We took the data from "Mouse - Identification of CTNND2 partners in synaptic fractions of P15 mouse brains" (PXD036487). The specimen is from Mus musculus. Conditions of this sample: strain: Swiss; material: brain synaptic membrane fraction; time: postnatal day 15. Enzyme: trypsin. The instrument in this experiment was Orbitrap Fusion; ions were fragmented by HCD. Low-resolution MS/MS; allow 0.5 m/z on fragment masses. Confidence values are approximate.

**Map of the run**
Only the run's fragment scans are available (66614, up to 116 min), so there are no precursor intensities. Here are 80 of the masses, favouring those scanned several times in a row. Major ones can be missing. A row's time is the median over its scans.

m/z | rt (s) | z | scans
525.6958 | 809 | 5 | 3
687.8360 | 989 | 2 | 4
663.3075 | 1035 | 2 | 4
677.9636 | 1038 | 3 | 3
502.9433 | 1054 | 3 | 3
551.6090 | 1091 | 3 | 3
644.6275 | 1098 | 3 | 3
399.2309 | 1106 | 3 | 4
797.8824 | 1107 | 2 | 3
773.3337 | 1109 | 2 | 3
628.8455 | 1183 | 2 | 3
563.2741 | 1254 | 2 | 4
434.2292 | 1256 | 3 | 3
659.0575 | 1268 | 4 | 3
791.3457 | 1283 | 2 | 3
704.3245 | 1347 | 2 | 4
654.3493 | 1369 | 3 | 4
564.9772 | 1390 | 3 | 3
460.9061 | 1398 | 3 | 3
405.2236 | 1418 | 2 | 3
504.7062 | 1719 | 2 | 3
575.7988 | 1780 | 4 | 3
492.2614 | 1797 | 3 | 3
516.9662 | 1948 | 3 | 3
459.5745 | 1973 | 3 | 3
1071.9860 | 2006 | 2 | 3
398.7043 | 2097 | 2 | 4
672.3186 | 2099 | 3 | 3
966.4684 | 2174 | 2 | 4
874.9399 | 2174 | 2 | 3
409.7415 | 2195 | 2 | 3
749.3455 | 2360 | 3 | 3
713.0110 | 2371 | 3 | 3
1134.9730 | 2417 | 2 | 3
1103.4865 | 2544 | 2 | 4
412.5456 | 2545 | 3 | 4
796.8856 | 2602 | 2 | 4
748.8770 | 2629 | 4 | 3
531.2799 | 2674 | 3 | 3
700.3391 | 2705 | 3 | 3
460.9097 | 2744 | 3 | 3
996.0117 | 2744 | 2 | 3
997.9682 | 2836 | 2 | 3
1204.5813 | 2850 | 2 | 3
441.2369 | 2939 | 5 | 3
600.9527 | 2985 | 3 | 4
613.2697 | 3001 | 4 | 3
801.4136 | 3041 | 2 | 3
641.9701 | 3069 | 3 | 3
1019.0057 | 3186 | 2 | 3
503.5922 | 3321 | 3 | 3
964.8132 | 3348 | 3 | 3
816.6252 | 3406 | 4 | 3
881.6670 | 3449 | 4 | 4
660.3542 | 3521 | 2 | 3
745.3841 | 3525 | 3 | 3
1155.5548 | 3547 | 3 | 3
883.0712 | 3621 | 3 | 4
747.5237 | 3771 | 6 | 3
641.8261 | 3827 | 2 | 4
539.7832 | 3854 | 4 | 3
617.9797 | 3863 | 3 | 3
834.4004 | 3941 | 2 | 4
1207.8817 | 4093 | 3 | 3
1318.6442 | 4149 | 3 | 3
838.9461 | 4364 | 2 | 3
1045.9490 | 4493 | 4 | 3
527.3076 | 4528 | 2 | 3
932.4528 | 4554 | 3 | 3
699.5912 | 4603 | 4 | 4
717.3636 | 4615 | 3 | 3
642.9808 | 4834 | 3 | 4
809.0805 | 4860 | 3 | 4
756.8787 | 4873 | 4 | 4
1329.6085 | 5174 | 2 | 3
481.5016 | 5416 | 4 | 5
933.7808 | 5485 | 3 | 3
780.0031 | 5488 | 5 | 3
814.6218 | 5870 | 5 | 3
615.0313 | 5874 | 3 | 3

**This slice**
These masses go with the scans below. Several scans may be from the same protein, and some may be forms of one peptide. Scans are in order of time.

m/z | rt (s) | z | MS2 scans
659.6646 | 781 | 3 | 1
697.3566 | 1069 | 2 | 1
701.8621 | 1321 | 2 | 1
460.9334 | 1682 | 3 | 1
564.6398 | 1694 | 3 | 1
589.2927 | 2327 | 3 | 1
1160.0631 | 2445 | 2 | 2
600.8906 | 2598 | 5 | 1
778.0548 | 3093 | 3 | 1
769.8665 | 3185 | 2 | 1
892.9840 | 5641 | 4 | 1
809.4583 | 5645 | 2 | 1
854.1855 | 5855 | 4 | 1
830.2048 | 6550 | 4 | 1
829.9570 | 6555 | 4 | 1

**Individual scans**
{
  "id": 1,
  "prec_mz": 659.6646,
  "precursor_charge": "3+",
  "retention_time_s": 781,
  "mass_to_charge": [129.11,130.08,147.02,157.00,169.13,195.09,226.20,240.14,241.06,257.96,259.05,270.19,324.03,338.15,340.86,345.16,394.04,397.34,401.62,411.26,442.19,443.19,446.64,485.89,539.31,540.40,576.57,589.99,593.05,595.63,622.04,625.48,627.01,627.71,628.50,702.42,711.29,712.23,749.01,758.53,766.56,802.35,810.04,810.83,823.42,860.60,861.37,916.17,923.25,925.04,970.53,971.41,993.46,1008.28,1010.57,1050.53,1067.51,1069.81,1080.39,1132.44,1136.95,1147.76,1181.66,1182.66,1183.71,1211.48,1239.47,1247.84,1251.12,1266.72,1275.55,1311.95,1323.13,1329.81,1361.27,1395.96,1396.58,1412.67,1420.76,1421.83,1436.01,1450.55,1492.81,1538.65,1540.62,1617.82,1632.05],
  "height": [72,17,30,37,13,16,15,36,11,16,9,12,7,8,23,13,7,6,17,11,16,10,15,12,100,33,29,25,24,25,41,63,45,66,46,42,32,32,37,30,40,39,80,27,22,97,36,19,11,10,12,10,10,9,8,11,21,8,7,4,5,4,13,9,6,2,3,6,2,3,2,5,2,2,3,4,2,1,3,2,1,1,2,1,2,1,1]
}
Candidate peptides: {"EQTSQRPGGSGPQQPPPTK": "confident"}
Fragment matches: 147.02 (y1), 345.16 (y3), 442.19 (y4), 539.31 (y5), 270.19 (y5(2+)), 1247.84 (y13), 702.42 (y14(2+)), 766.56 (y15(2+)), 810.04 (y16(2+)), 860.60 (y17(2+)), 257.96 (b2), 916.17 (b18(2+)), 129.11 (y1-18), 240.14 (b2-18), 1010.57 (b10-18), 1067.51 (b11-18), 1420.76 (b14-18), 540.40 (y5 iso1), 1421.83 (b14-18 iso1)

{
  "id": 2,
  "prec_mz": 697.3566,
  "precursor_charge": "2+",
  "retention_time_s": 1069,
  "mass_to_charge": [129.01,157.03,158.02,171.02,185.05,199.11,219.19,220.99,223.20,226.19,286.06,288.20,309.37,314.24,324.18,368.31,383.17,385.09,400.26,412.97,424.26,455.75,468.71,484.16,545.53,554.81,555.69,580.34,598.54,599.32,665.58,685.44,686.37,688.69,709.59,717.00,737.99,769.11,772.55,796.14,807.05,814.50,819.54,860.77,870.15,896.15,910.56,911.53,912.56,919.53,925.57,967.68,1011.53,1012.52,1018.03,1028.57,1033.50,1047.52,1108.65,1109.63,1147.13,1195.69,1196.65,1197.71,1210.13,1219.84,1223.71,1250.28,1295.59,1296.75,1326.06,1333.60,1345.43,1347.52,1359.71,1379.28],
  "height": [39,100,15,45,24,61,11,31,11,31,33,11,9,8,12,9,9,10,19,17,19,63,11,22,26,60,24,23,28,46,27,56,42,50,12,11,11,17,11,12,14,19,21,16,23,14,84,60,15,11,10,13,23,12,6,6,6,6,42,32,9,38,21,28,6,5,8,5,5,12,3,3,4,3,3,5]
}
Candidate peptides: {"TPSPTPQPTSPQR": "confident"}
Fragment matches: 400.26 (y3), 685.44 (y6), 910.56 (y8), 455.75 (y8(2+)), 1011.53 (y9), 1108.65 (y10), 554.81 (y10(2+)), 1195.69 (y11), 598.54 (y11(2+)), 199.11 (b2), 286.06 (b3), 383.17 (b4), 484.16 (b5), 1219.84 (b12), 688.69 (precursor-18(2+)), 911.53 (y8 iso1), 1012.52 (y9 iso1), 1109.63 (y10 iso1), 1196.65 (y11 iso1)

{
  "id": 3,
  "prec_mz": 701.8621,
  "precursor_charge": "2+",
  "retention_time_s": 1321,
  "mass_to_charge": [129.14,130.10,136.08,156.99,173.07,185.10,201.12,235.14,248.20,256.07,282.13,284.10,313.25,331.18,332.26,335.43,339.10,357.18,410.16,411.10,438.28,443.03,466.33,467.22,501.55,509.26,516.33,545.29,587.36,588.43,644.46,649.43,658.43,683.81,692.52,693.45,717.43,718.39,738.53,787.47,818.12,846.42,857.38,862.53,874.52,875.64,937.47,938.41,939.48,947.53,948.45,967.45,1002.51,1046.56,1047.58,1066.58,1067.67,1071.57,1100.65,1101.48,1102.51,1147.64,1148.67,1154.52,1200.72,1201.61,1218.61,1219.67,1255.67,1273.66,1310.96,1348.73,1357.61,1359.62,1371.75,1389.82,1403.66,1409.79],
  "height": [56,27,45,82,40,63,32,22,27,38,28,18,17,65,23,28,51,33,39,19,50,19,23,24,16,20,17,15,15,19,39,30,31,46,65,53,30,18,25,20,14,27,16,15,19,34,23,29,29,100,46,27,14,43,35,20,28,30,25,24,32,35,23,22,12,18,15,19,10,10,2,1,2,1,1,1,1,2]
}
Candidate peptides: {"SPATVTESNLQQK": "confident"}
Fragment matches: 516.33 (y4), 717.43 (y6), 846.42 (y7), 947.53 (y8), 1046.56 (y9), 1147.64 (y10), 1218.61 (y11), 658.43 (y12(2+)), 185.10 (b2), 256.07 (b3), 357.18 (b4), 129.14 (y1-18), 1201.61 (y11-17), 339.10 (b4-18), 438.28 (b5-18), 156.99 (a2), 692.52 (precursor-18(2+)), 718.39 (y6 iso1), 948.45 (y8 iso1), 1047.58 (y9 iso1), 1148.67 (y10 iso1)

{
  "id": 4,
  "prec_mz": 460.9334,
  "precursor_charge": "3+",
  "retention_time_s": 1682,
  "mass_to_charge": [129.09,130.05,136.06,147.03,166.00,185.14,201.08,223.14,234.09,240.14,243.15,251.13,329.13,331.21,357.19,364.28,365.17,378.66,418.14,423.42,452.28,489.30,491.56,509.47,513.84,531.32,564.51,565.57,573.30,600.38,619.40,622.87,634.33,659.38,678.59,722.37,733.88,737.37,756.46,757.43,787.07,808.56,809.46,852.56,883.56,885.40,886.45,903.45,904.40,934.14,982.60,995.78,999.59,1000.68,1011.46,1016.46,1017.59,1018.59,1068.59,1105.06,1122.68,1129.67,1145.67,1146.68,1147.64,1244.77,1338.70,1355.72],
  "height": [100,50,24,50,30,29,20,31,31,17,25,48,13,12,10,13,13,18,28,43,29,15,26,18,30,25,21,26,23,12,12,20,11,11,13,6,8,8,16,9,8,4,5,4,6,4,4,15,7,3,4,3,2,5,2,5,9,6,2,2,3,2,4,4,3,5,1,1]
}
Candidate peptides: {"IHINEDKISALK": "confident"}
Fragment matches: 147.03 (y1), 331.21 (y3), 166.00 (y3(2+)), 418.14 (y4), 531.32 (y5), 659.38 (y6), 903.45 (y8), 452.28 (y8(2+)), 1017.59 (y9), 509.47 (y9(2+)), 634.33 (y11(2+)), 423.42 (y11(3+)), 251.13 (b2), 364.28 (b3), 240.14 (b4(2+)), 722.37 (b6), 129.09 (y1-18), 243.15 (y2-17), 756.46 (y7-18), 378.66 (y7-18(2+)), 885.40 (y8-18), 999.59 (y9-18), 223.14 (a2), 757.43 (y7-18 iso1), 904.40 (y8 iso1), 1018.59 (y9 iso1)

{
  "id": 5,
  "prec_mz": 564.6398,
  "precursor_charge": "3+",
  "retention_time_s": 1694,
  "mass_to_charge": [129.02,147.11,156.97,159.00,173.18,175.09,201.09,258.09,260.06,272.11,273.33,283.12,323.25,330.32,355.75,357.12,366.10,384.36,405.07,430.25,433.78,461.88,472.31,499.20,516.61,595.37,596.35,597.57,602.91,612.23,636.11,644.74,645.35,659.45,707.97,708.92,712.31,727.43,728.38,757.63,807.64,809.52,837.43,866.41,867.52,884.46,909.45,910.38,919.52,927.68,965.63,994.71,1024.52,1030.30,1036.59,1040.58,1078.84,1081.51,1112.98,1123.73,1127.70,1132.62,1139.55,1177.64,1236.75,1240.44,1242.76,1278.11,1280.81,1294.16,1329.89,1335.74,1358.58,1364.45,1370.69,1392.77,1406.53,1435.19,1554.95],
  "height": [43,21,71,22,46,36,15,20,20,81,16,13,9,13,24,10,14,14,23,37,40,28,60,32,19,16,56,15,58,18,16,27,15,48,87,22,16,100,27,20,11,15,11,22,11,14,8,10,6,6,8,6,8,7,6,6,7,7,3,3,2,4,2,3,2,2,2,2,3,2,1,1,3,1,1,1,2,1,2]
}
Candidate peptides: {"RVQDIDVGPTHVVEK": "confident"}
Fragment matches: 147.11 (y1), 712.31 (y6), 809.52 (y7), 866.41 (y8), 433.78 (y8(2+)), 965.63 (y9), 384.36 (b3), 499.20 (b4), 612.23 (b5), 727.43 (b6), 1081.51 (b10), 659.45 (b12(2+)), 258.09 (y2-18), 366.10 (b3-18), 595.37 (b5-17), 129.02 (a1 or y1-18), 357.12 (y3-18 or y6(2+)), 728.38 (b6 iso1), 867.52 (y8 iso1)

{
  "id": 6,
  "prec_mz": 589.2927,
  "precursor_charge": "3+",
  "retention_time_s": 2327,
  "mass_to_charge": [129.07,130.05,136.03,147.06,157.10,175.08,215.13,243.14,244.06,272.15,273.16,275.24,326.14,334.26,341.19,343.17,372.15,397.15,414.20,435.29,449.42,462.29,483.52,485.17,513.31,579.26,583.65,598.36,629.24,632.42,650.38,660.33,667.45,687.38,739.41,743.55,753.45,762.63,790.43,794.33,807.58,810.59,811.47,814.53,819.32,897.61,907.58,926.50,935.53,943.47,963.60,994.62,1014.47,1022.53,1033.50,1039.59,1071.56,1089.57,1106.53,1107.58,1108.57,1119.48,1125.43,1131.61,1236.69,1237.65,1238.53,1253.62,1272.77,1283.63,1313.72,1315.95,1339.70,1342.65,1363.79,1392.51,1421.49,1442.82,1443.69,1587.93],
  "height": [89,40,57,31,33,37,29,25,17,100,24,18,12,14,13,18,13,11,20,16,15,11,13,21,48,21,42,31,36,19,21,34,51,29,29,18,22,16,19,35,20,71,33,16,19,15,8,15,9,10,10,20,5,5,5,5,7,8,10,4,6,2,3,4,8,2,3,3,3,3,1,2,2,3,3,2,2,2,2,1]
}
Candidate peptides: {"ARDAVFYTDRYFNK": "confident"}
Fragment matches: 147.06 (y1), 943.47 (y7), 1106.53 (y8), 1253.62 (y9), 343.17 (b3), 414.20 (b4), 513.31 (b5), 660.33 (b6), 1039.59 (b9), 598.36 (b10(2+)), 753.45 (b12(2+)), 810.59 (b13(2+)), 129.07 (y1-18), 243.14 (y2-18), 926.50 (y7-17), 1089.57 (y8-17), 1236.69 (y9-17), 326.14 (b3-17), 397.15 (b4-17), 1022.53 (b9-17), 485.17 (a5), 632.42 (a6), 583.65 (precursor-18(3+)), 136.03 (Imm-Y), 1107.58 (y8 iso1), 1237.65 (y9-17 iso1)

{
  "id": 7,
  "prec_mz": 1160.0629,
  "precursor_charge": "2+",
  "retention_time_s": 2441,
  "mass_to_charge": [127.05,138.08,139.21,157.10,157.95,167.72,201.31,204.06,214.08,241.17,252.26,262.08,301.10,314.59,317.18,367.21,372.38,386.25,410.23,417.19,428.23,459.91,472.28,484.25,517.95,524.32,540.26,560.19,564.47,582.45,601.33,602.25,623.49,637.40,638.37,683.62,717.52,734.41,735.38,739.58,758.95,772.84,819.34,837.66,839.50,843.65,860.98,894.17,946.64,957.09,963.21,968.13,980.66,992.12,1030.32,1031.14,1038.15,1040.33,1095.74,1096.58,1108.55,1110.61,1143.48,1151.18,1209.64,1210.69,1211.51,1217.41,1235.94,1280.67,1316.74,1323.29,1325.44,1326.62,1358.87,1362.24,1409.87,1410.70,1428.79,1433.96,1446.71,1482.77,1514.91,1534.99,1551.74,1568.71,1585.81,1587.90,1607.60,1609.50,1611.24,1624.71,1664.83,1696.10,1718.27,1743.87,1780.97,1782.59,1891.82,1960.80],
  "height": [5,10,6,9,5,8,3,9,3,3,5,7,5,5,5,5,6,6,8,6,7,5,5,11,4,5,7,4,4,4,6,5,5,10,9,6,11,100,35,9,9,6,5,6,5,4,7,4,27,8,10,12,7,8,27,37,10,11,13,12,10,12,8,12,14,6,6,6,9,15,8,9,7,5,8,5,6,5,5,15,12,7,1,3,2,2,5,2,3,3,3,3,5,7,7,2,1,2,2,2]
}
Candidate peptides: {"TGTPAPVSQAEATSTGEPPPGPGGR": "confident"}
Fragment matches: 386.25 (y4), 540.26 (y6), 637.40 (y7), 734.41 (y8), 1108.55 (y12), 1209.64 (y13), 1280.67 (y14), 946.64 (y20(2+)), 428.23 (b5), 839.50 (b9), 1110.61 (b12), 1211.51 (b13), 1585.81 (b17), 157.10 (y1-18), 214.08 (y2-18), 410.23 (b5-18), 1568.71 (b17-17), 1664.83 (b18-18), 1428.79 (a16), 1151.18 (precursor-18(2+)), 735.38 (y8 iso1), 1210.69 (y13 iso1)

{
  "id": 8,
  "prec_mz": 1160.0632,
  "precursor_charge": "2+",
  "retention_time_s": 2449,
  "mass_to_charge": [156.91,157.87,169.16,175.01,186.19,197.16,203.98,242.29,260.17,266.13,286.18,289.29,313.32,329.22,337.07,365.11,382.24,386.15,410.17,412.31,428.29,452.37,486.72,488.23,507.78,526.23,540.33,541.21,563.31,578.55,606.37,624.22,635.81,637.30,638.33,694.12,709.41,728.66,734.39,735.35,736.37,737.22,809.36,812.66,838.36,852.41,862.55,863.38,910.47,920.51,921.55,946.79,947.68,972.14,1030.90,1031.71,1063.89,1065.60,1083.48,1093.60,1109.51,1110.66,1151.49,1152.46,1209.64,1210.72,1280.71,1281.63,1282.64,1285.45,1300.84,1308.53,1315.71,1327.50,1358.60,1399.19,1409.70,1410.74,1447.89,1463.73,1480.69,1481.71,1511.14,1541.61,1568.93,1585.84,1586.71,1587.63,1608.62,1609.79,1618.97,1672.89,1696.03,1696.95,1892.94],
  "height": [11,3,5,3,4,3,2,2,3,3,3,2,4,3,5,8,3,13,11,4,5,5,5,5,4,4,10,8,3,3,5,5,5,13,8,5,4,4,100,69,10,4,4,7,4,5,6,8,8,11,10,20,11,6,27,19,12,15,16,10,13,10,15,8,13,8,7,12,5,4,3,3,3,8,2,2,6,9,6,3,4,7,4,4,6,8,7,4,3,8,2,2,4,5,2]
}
Same precursor as scan 7 and at about the same time. Recurring here: scan 7's b5, b17, y4, y6, y7, y8, y13 and y20(2+).
Candidate peptides: {"TGTPAPVSQAEATSTGEPPPGPGGR": "confident"}
Fragment matches: 175.01 (y1), 289.29 (y3), 386.15 (y4), 540.33 (y6), 637.30 (y7), 734.39 (y8), 863.38 (y9), 920.51 (y10), 1209.64 (y13), 1409.70 (y15), 1480.69 (y16), 946.79 (y20(2+)), 1030.90 (y22(2+)), 1109.51 (y24(2+)), 260.17 (b3), 428.29 (b5), 624.22 (b7), 910.47 (b10), 1585.84 (b17), 1463.73 (y16-17), 242.29 (b3-18), 410.17 (b5-18), 606.37 (b7-18), 1093.60 (b12-17), 1281.63 (b14-17), 329.22 (a4), 1210.72 (y13 iso1), 1282.64 (b14-17 iso1), 1586.71 (b17 iso1)

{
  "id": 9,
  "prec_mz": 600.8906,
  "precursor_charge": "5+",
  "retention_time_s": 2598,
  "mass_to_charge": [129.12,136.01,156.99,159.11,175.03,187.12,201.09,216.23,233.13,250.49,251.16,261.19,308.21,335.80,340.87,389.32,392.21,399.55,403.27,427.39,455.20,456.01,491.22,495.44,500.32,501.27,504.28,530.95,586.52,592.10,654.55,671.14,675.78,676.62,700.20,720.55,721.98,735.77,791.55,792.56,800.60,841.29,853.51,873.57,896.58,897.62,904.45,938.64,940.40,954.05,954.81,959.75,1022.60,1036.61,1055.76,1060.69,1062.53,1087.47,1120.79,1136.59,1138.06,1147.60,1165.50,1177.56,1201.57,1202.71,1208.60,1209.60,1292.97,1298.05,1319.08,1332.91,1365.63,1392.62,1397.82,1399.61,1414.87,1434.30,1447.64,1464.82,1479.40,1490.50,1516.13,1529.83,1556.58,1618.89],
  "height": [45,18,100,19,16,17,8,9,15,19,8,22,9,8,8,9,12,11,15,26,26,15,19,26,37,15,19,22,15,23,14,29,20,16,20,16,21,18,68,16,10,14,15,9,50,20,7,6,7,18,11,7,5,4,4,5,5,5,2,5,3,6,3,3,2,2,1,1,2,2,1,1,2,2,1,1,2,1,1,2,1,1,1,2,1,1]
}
Candidate peptides: unassigned

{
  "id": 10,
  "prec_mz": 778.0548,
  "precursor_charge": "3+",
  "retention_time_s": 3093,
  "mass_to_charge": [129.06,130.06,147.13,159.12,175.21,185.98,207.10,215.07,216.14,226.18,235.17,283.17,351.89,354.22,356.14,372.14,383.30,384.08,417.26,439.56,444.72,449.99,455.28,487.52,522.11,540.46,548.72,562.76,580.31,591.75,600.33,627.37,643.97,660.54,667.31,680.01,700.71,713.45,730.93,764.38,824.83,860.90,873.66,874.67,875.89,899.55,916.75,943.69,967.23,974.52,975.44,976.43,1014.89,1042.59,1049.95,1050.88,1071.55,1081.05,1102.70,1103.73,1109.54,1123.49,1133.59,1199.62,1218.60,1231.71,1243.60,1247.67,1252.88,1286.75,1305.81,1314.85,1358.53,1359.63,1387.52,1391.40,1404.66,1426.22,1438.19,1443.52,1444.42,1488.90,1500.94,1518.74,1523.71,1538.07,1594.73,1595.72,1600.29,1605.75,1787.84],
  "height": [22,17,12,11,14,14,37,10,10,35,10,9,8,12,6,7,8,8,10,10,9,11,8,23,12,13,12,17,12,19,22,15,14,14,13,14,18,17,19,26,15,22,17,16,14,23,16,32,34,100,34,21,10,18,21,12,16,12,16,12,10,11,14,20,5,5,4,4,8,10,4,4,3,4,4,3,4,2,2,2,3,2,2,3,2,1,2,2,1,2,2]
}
Candidate peptides: {"SFPKEKDDVSPQPLMTDLER": "confident"}
Fragment matches: 175.21 (y1), 417.26 (y3), 764.38 (y6), 439.56 (y7(2+)), 974.52 (y8), 1102.70 (y9), 1199.62 (y10), 600.33 (y10(2+)), 1286.75 (y11), 643.97 (y11(2+)), 1500.94 (y13), 1049.95 (y18(2+)), 1123.49 (y19(2+)), 235.17 (b2), 1133.59 (b10), 1358.53 (b12), 680.01 (b12(2+)), 1014.89 (b18(2+)), 207.10 (a2), 975.44 (y8 iso1), 1103.73 (y9 iso1)

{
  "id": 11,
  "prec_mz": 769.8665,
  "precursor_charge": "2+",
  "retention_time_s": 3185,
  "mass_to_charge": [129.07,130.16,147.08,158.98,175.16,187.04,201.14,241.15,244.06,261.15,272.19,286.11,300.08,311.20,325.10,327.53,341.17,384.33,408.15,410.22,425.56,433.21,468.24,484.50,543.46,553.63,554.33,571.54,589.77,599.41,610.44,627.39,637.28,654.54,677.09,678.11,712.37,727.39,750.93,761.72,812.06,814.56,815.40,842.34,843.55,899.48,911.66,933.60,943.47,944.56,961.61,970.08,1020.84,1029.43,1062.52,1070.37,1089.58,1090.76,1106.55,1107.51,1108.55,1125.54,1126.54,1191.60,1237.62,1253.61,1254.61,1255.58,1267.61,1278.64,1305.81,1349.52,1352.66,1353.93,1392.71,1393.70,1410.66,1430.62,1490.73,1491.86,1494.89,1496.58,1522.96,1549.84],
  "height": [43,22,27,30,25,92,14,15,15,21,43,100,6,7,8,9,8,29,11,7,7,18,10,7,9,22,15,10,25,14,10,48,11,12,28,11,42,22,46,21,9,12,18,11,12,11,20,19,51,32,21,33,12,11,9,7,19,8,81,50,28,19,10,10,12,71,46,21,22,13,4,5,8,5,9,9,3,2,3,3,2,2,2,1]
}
Relative to scan 6, the neutral mass is about 227.14 Da lighter. The peaks in common include scan 6's y1, y7, y8 and y9. Moved by the same mass: scan 6's b4 to 187.04 (b2 here), b5 to 286.11 (b3 here), b6 to 433.21 (b4 here).
Candidate peptides: {"DAVFYTDRYFNK": "confident"}
Fragment matches: 147.08 (y1), 261.15 (y2), 408.15 (y3), 727.39 (y5), 842.34 (y6), 943.47 (y7), 1106.55 (y8), 1253.61 (y9), 627.39 (y9(2+)), 1352.66 (y10), 677.09 (y10(2+)), 712.37 (y11(2+)), 187.04 (b2), 286.11 (b3), 433.21 (b4), 1278.64 (b10), 1392.71 (b11), 129.07 (y1-18), 244.06 (y2-17), 158.98 (a2), 944.56 (y7 iso1), 1107.51 (y8 iso1), 1254.61 (y9 iso1), 1393.70 (b11 iso1)

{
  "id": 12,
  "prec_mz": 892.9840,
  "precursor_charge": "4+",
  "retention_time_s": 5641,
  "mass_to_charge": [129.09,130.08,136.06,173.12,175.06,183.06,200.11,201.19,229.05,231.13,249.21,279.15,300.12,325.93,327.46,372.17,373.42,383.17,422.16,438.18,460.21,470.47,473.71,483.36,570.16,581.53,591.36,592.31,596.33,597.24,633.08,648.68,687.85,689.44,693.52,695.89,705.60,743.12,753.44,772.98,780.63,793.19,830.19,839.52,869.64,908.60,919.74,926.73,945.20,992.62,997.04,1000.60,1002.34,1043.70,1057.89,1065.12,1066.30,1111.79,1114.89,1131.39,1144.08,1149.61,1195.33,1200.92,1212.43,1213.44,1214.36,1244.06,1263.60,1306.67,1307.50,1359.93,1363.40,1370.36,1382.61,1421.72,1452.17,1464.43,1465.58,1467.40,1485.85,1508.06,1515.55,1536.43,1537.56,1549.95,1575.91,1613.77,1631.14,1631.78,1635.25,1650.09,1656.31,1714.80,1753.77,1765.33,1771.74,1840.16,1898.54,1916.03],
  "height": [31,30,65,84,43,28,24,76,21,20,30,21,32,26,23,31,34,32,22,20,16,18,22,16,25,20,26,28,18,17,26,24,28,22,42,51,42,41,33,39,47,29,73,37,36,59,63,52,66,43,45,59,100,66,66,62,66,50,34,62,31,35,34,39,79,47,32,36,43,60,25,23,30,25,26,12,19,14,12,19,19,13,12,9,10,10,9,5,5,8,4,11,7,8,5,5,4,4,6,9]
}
Candidate peptides: {"SIVEQGTIQSTYEQN(+0.98)TEVAVEIHRLNLLLLR at M+1": "possible", "SIVEQGTIQSTYEQNTEVAVEIHRLNLLLLR at M+2": "unlikely", "SIVEQGTIQSTYEQNTEVAVEIHRLN(+0.98)LLLLR at M+1": "unlikely", "SIVEQGTIQSTYEQ(+0.98)NTEVAVEIHRLNLLLLR at M+1": "unlikely"}
A deamidated peptide is hard to tell from a heavier isotope of the unmodified one.
Fragment matches (top candidate): 175.06 (y1), 780.63 (y13(2+)), 830.19 (y14(2+)), 945.20 (y16(2+)), 1131.39 (y19(2+)), 1263.60 (y21(2+)), 1306.67 (y22(2+)), 1635.25 (y28(2+)), 201.19 (b2), 300.12 (b3), 1043.70 (b10), 183.06 (b2-18), 596.33 (b6-18), 1631.78 (b29-18(2+)), 173.12 (a2), 136.06 (Imm-Y)

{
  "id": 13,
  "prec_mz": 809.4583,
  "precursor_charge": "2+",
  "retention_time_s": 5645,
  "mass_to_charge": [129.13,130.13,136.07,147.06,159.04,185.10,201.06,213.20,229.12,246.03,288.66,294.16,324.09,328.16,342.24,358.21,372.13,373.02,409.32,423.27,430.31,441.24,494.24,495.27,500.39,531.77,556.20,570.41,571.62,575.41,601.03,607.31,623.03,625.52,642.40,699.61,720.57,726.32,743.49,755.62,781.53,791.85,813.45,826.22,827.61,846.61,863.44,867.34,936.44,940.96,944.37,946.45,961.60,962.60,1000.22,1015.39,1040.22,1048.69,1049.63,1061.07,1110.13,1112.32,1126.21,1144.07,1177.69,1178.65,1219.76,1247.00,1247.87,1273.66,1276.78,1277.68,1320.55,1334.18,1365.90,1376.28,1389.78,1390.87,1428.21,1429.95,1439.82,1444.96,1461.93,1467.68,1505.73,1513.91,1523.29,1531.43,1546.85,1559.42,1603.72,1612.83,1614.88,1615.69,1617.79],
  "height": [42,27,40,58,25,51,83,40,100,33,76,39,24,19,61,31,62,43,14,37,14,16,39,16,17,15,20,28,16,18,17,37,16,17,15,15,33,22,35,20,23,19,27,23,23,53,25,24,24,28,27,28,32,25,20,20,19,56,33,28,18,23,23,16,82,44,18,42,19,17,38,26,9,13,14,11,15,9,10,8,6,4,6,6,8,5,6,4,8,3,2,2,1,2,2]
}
Candidate peptides: {"EVLVESQLLLAEFK": "confident"}
Fragment matches: 147.06 (y1), 294.16 (y2), 423.27 (y3), 494.24 (y4), 607.31 (y5), 720.57 (y6), 961.60 (y8), 1048.69 (y9), 1177.69 (y10), 1276.78 (y11), 1389.78 (y12), 229.12 (b2), 342.24 (b3), 441.24 (b4), 570.41 (b5), 129.13 (y1-18), 201.06 (a2), 495.27 (y4 iso1), 1049.63 (y9 iso1), 1178.65 (y10 iso1), 1277.68 (y11 iso1), 1390.87 (y12 iso1)

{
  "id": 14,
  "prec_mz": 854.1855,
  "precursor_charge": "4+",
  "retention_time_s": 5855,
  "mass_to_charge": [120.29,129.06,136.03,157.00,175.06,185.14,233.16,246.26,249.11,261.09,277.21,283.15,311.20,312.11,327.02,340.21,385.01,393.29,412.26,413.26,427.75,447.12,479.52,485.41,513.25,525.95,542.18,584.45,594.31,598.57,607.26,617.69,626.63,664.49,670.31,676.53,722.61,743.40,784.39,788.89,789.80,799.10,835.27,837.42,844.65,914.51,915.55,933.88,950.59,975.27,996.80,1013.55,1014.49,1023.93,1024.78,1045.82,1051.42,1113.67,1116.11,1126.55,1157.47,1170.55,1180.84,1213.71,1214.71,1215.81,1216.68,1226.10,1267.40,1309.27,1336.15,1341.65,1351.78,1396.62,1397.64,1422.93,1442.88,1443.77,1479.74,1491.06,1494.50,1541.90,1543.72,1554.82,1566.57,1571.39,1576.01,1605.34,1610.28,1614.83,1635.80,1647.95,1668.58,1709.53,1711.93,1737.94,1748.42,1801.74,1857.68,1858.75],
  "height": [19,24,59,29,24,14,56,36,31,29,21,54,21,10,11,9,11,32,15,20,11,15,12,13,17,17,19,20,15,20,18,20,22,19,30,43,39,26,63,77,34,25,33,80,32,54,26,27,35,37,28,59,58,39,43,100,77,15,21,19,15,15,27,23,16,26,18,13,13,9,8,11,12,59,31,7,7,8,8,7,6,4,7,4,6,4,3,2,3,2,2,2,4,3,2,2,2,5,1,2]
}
Candidate peptides: {"IFPQEGPRGSLQDSVMNLTQSIVMLEQHTR at M+2": "confident"}
Fragment matches: 175.06 (y1), 413.26 (y3), 670.31 (y5), 914.51 (y7), 1013.55 (y8), 1126.55 (y9), 1213.71 (y10), 607.26 (y10(2+)), 1341.65 (y11), 1442.88 (y12), 950.59 (y16(2+)), 1215.81 (y21(2+)), 261.09 (b2), 340.21 (b3-18), 1610.28 (b29-18(2+)), 233.16 (a2), 1051.42 (y18(2+) or y28(3+)), 120.29 (Imm-F), 915.55 (y7 iso1), 1214.71 (y10 iso1), 1443.77 (y12 iso1)

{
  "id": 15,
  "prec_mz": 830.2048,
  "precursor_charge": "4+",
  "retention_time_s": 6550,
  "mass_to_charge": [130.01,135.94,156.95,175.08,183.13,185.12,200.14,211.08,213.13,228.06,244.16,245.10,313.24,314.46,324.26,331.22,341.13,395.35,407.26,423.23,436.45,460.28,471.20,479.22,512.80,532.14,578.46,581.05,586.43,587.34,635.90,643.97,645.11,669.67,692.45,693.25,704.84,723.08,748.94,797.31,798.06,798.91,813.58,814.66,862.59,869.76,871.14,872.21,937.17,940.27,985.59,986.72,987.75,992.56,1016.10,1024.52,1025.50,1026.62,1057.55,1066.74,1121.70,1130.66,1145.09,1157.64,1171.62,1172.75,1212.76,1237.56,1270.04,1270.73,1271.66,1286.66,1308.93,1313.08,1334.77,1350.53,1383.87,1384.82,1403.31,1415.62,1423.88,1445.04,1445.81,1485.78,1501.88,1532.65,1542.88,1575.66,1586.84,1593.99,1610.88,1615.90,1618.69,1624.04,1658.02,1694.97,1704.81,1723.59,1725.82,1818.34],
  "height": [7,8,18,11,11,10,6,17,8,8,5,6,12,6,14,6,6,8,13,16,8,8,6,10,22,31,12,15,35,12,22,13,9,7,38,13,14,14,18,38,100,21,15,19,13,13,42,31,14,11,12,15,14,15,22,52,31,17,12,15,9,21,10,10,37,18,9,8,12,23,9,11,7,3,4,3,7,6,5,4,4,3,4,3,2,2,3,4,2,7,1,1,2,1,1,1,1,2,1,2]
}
Candidate peptides: {"LGGLFLRDLATEGTMFPLLVFPNPQKEVGR at M+2": "confident"}
Fragment matches: 175.08 (y1), 331.22 (y3), 460.28 (y4), 813.58 (y7), 407.26 (y7(2+)), 1024.52 (y9), 512.80 (y9(2+)), 1171.62 (y10), 586.43 (y10(2+)), 1270.73 (y11), 635.90 (y11(2+)), 1383.87 (y12), 692.45 (y12(2+)), 748.94 (y13(2+)), 1593.99 (y14), 871.14 (y15(2+)), 581.05 (y15(3+)), 1130.66 (y20(2+)), 992.56 (y26(3+)), 228.06 (b3), 341.13 (b4), 985.59 (b9), 1157.64 (b11), 1286.66 (b12), 643.97 (b12(2+)), 723.08 (b14(2+)), 1575.66 (b15), 1542.88 (b28(2+)), 1121.70 (y20-18(2+)), 200.14 (a3), 313.24 (y3-18 or a4), 1025.50 (y9 iso1), 1172.75 (y10 iso1), 1271.66 (y11 iso1), 1384.82 (y12 iso1)

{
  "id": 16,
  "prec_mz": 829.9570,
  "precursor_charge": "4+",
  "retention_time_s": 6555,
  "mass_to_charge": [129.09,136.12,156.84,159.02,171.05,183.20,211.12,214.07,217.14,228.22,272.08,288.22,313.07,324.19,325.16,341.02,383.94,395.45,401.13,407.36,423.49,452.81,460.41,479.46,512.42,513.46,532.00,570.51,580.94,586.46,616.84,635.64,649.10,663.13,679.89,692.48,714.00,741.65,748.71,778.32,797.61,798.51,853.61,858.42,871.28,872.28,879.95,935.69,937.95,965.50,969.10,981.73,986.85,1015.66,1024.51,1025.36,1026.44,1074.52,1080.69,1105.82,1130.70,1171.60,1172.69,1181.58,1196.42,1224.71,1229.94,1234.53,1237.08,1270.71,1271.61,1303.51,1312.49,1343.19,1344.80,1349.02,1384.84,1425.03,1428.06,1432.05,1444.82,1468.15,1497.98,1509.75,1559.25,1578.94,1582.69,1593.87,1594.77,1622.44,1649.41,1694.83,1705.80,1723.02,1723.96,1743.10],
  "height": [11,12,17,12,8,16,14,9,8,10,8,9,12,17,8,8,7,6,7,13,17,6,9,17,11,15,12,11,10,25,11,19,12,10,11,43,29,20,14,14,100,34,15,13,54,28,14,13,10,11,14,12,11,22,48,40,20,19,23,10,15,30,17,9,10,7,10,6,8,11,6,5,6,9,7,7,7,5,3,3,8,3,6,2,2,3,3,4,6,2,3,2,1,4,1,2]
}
Candidate peptides: {"LGGLFLRDLATEGTMFPLLVFPNPQKEVGR at M+1": "confident"}
Fragment matches: 460.41 (y4), 407.36 (y7(2+)), 1024.51 (y9), 1171.60 (y10), 586.46 (y10(2+)), 1270.71 (y11), 692.48 (y12(2+)), 1593.87 (y14), 797.61 (y14(2+)), 871.28 (y15(2+)), 1015.66 (y18(2+)), 1130.70 (y20(2+)), 171.05 (b2), 228.22 (b3), 341.02 (b4), 1444.82 (b14), 214.07 (y2-18), 1705.80 (b16-17), 313.07 (y3-18 or a4), 1025.36 (y9 iso1), 1172.69 (y10 iso1), 1271.61 (y11 iso1)

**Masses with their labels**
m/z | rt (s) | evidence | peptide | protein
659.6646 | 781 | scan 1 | EQTSQRPGGSGPQQPPPTK | Mast4
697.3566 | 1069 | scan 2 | TPSPTPQPTSPQR | Mast4
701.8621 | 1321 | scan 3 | SPATVTESNLQQK | Mast4
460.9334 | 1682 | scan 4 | IHINEDKISALK | Vps13d
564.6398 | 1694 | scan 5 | RVQDIDVGPTHVVEK | Vps13d
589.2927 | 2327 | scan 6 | ARDAVFYTDRYFNK | Vps13d
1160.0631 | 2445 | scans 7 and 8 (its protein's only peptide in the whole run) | TGTPAPVSQAEATSTGEPPPGPGGR | Kcnh3 (rests on one peptide)
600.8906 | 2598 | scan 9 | unknown | -
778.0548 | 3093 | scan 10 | SFPKEKDDVSPQPLMTDLER | Vps13d
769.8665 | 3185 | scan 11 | DAVFYTDRYFNK | Vps13d
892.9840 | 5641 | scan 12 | SIVEQGTIQSTYEQN(+0.98)TEVAVEIHRLNLLLLR at M+1 (uncertain) | Vps13d
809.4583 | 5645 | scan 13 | EVLVESQLLLAEFK | Vps13d
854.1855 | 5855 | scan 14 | IFPQEGPRGSLQDSVMNLTQSIVMLEQHTR at M+2 | Vps13d
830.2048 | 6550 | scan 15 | LGGLFLRDLATEGTMFPLLVFPNPQKEVGR at M+2 | Vps13d
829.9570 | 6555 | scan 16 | LGGLFLRDLATEGTMFPLLVFPNPQKEVGR at M+1 | Vps13d

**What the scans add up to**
- Scans 1, 2 and 3: 3 peptides of Microtubule-associated serine/threonine-protein kinase 4 (Mast4, Q811L6). These scans cover residues 1380-1392, 1906-1918 and 2113-2131 of its 2618 residues.
- Scans 4, 5, 6, 10, 11, 12, 13, 14, 15 and 16: 9 peptides of Vacuolar protein sorting 13D (Vps13d, B1ART2). These scans cover residues 347-360, 553-582, 838-852, 885-896, 918-961 and 1130-1180 of its 4390 residues.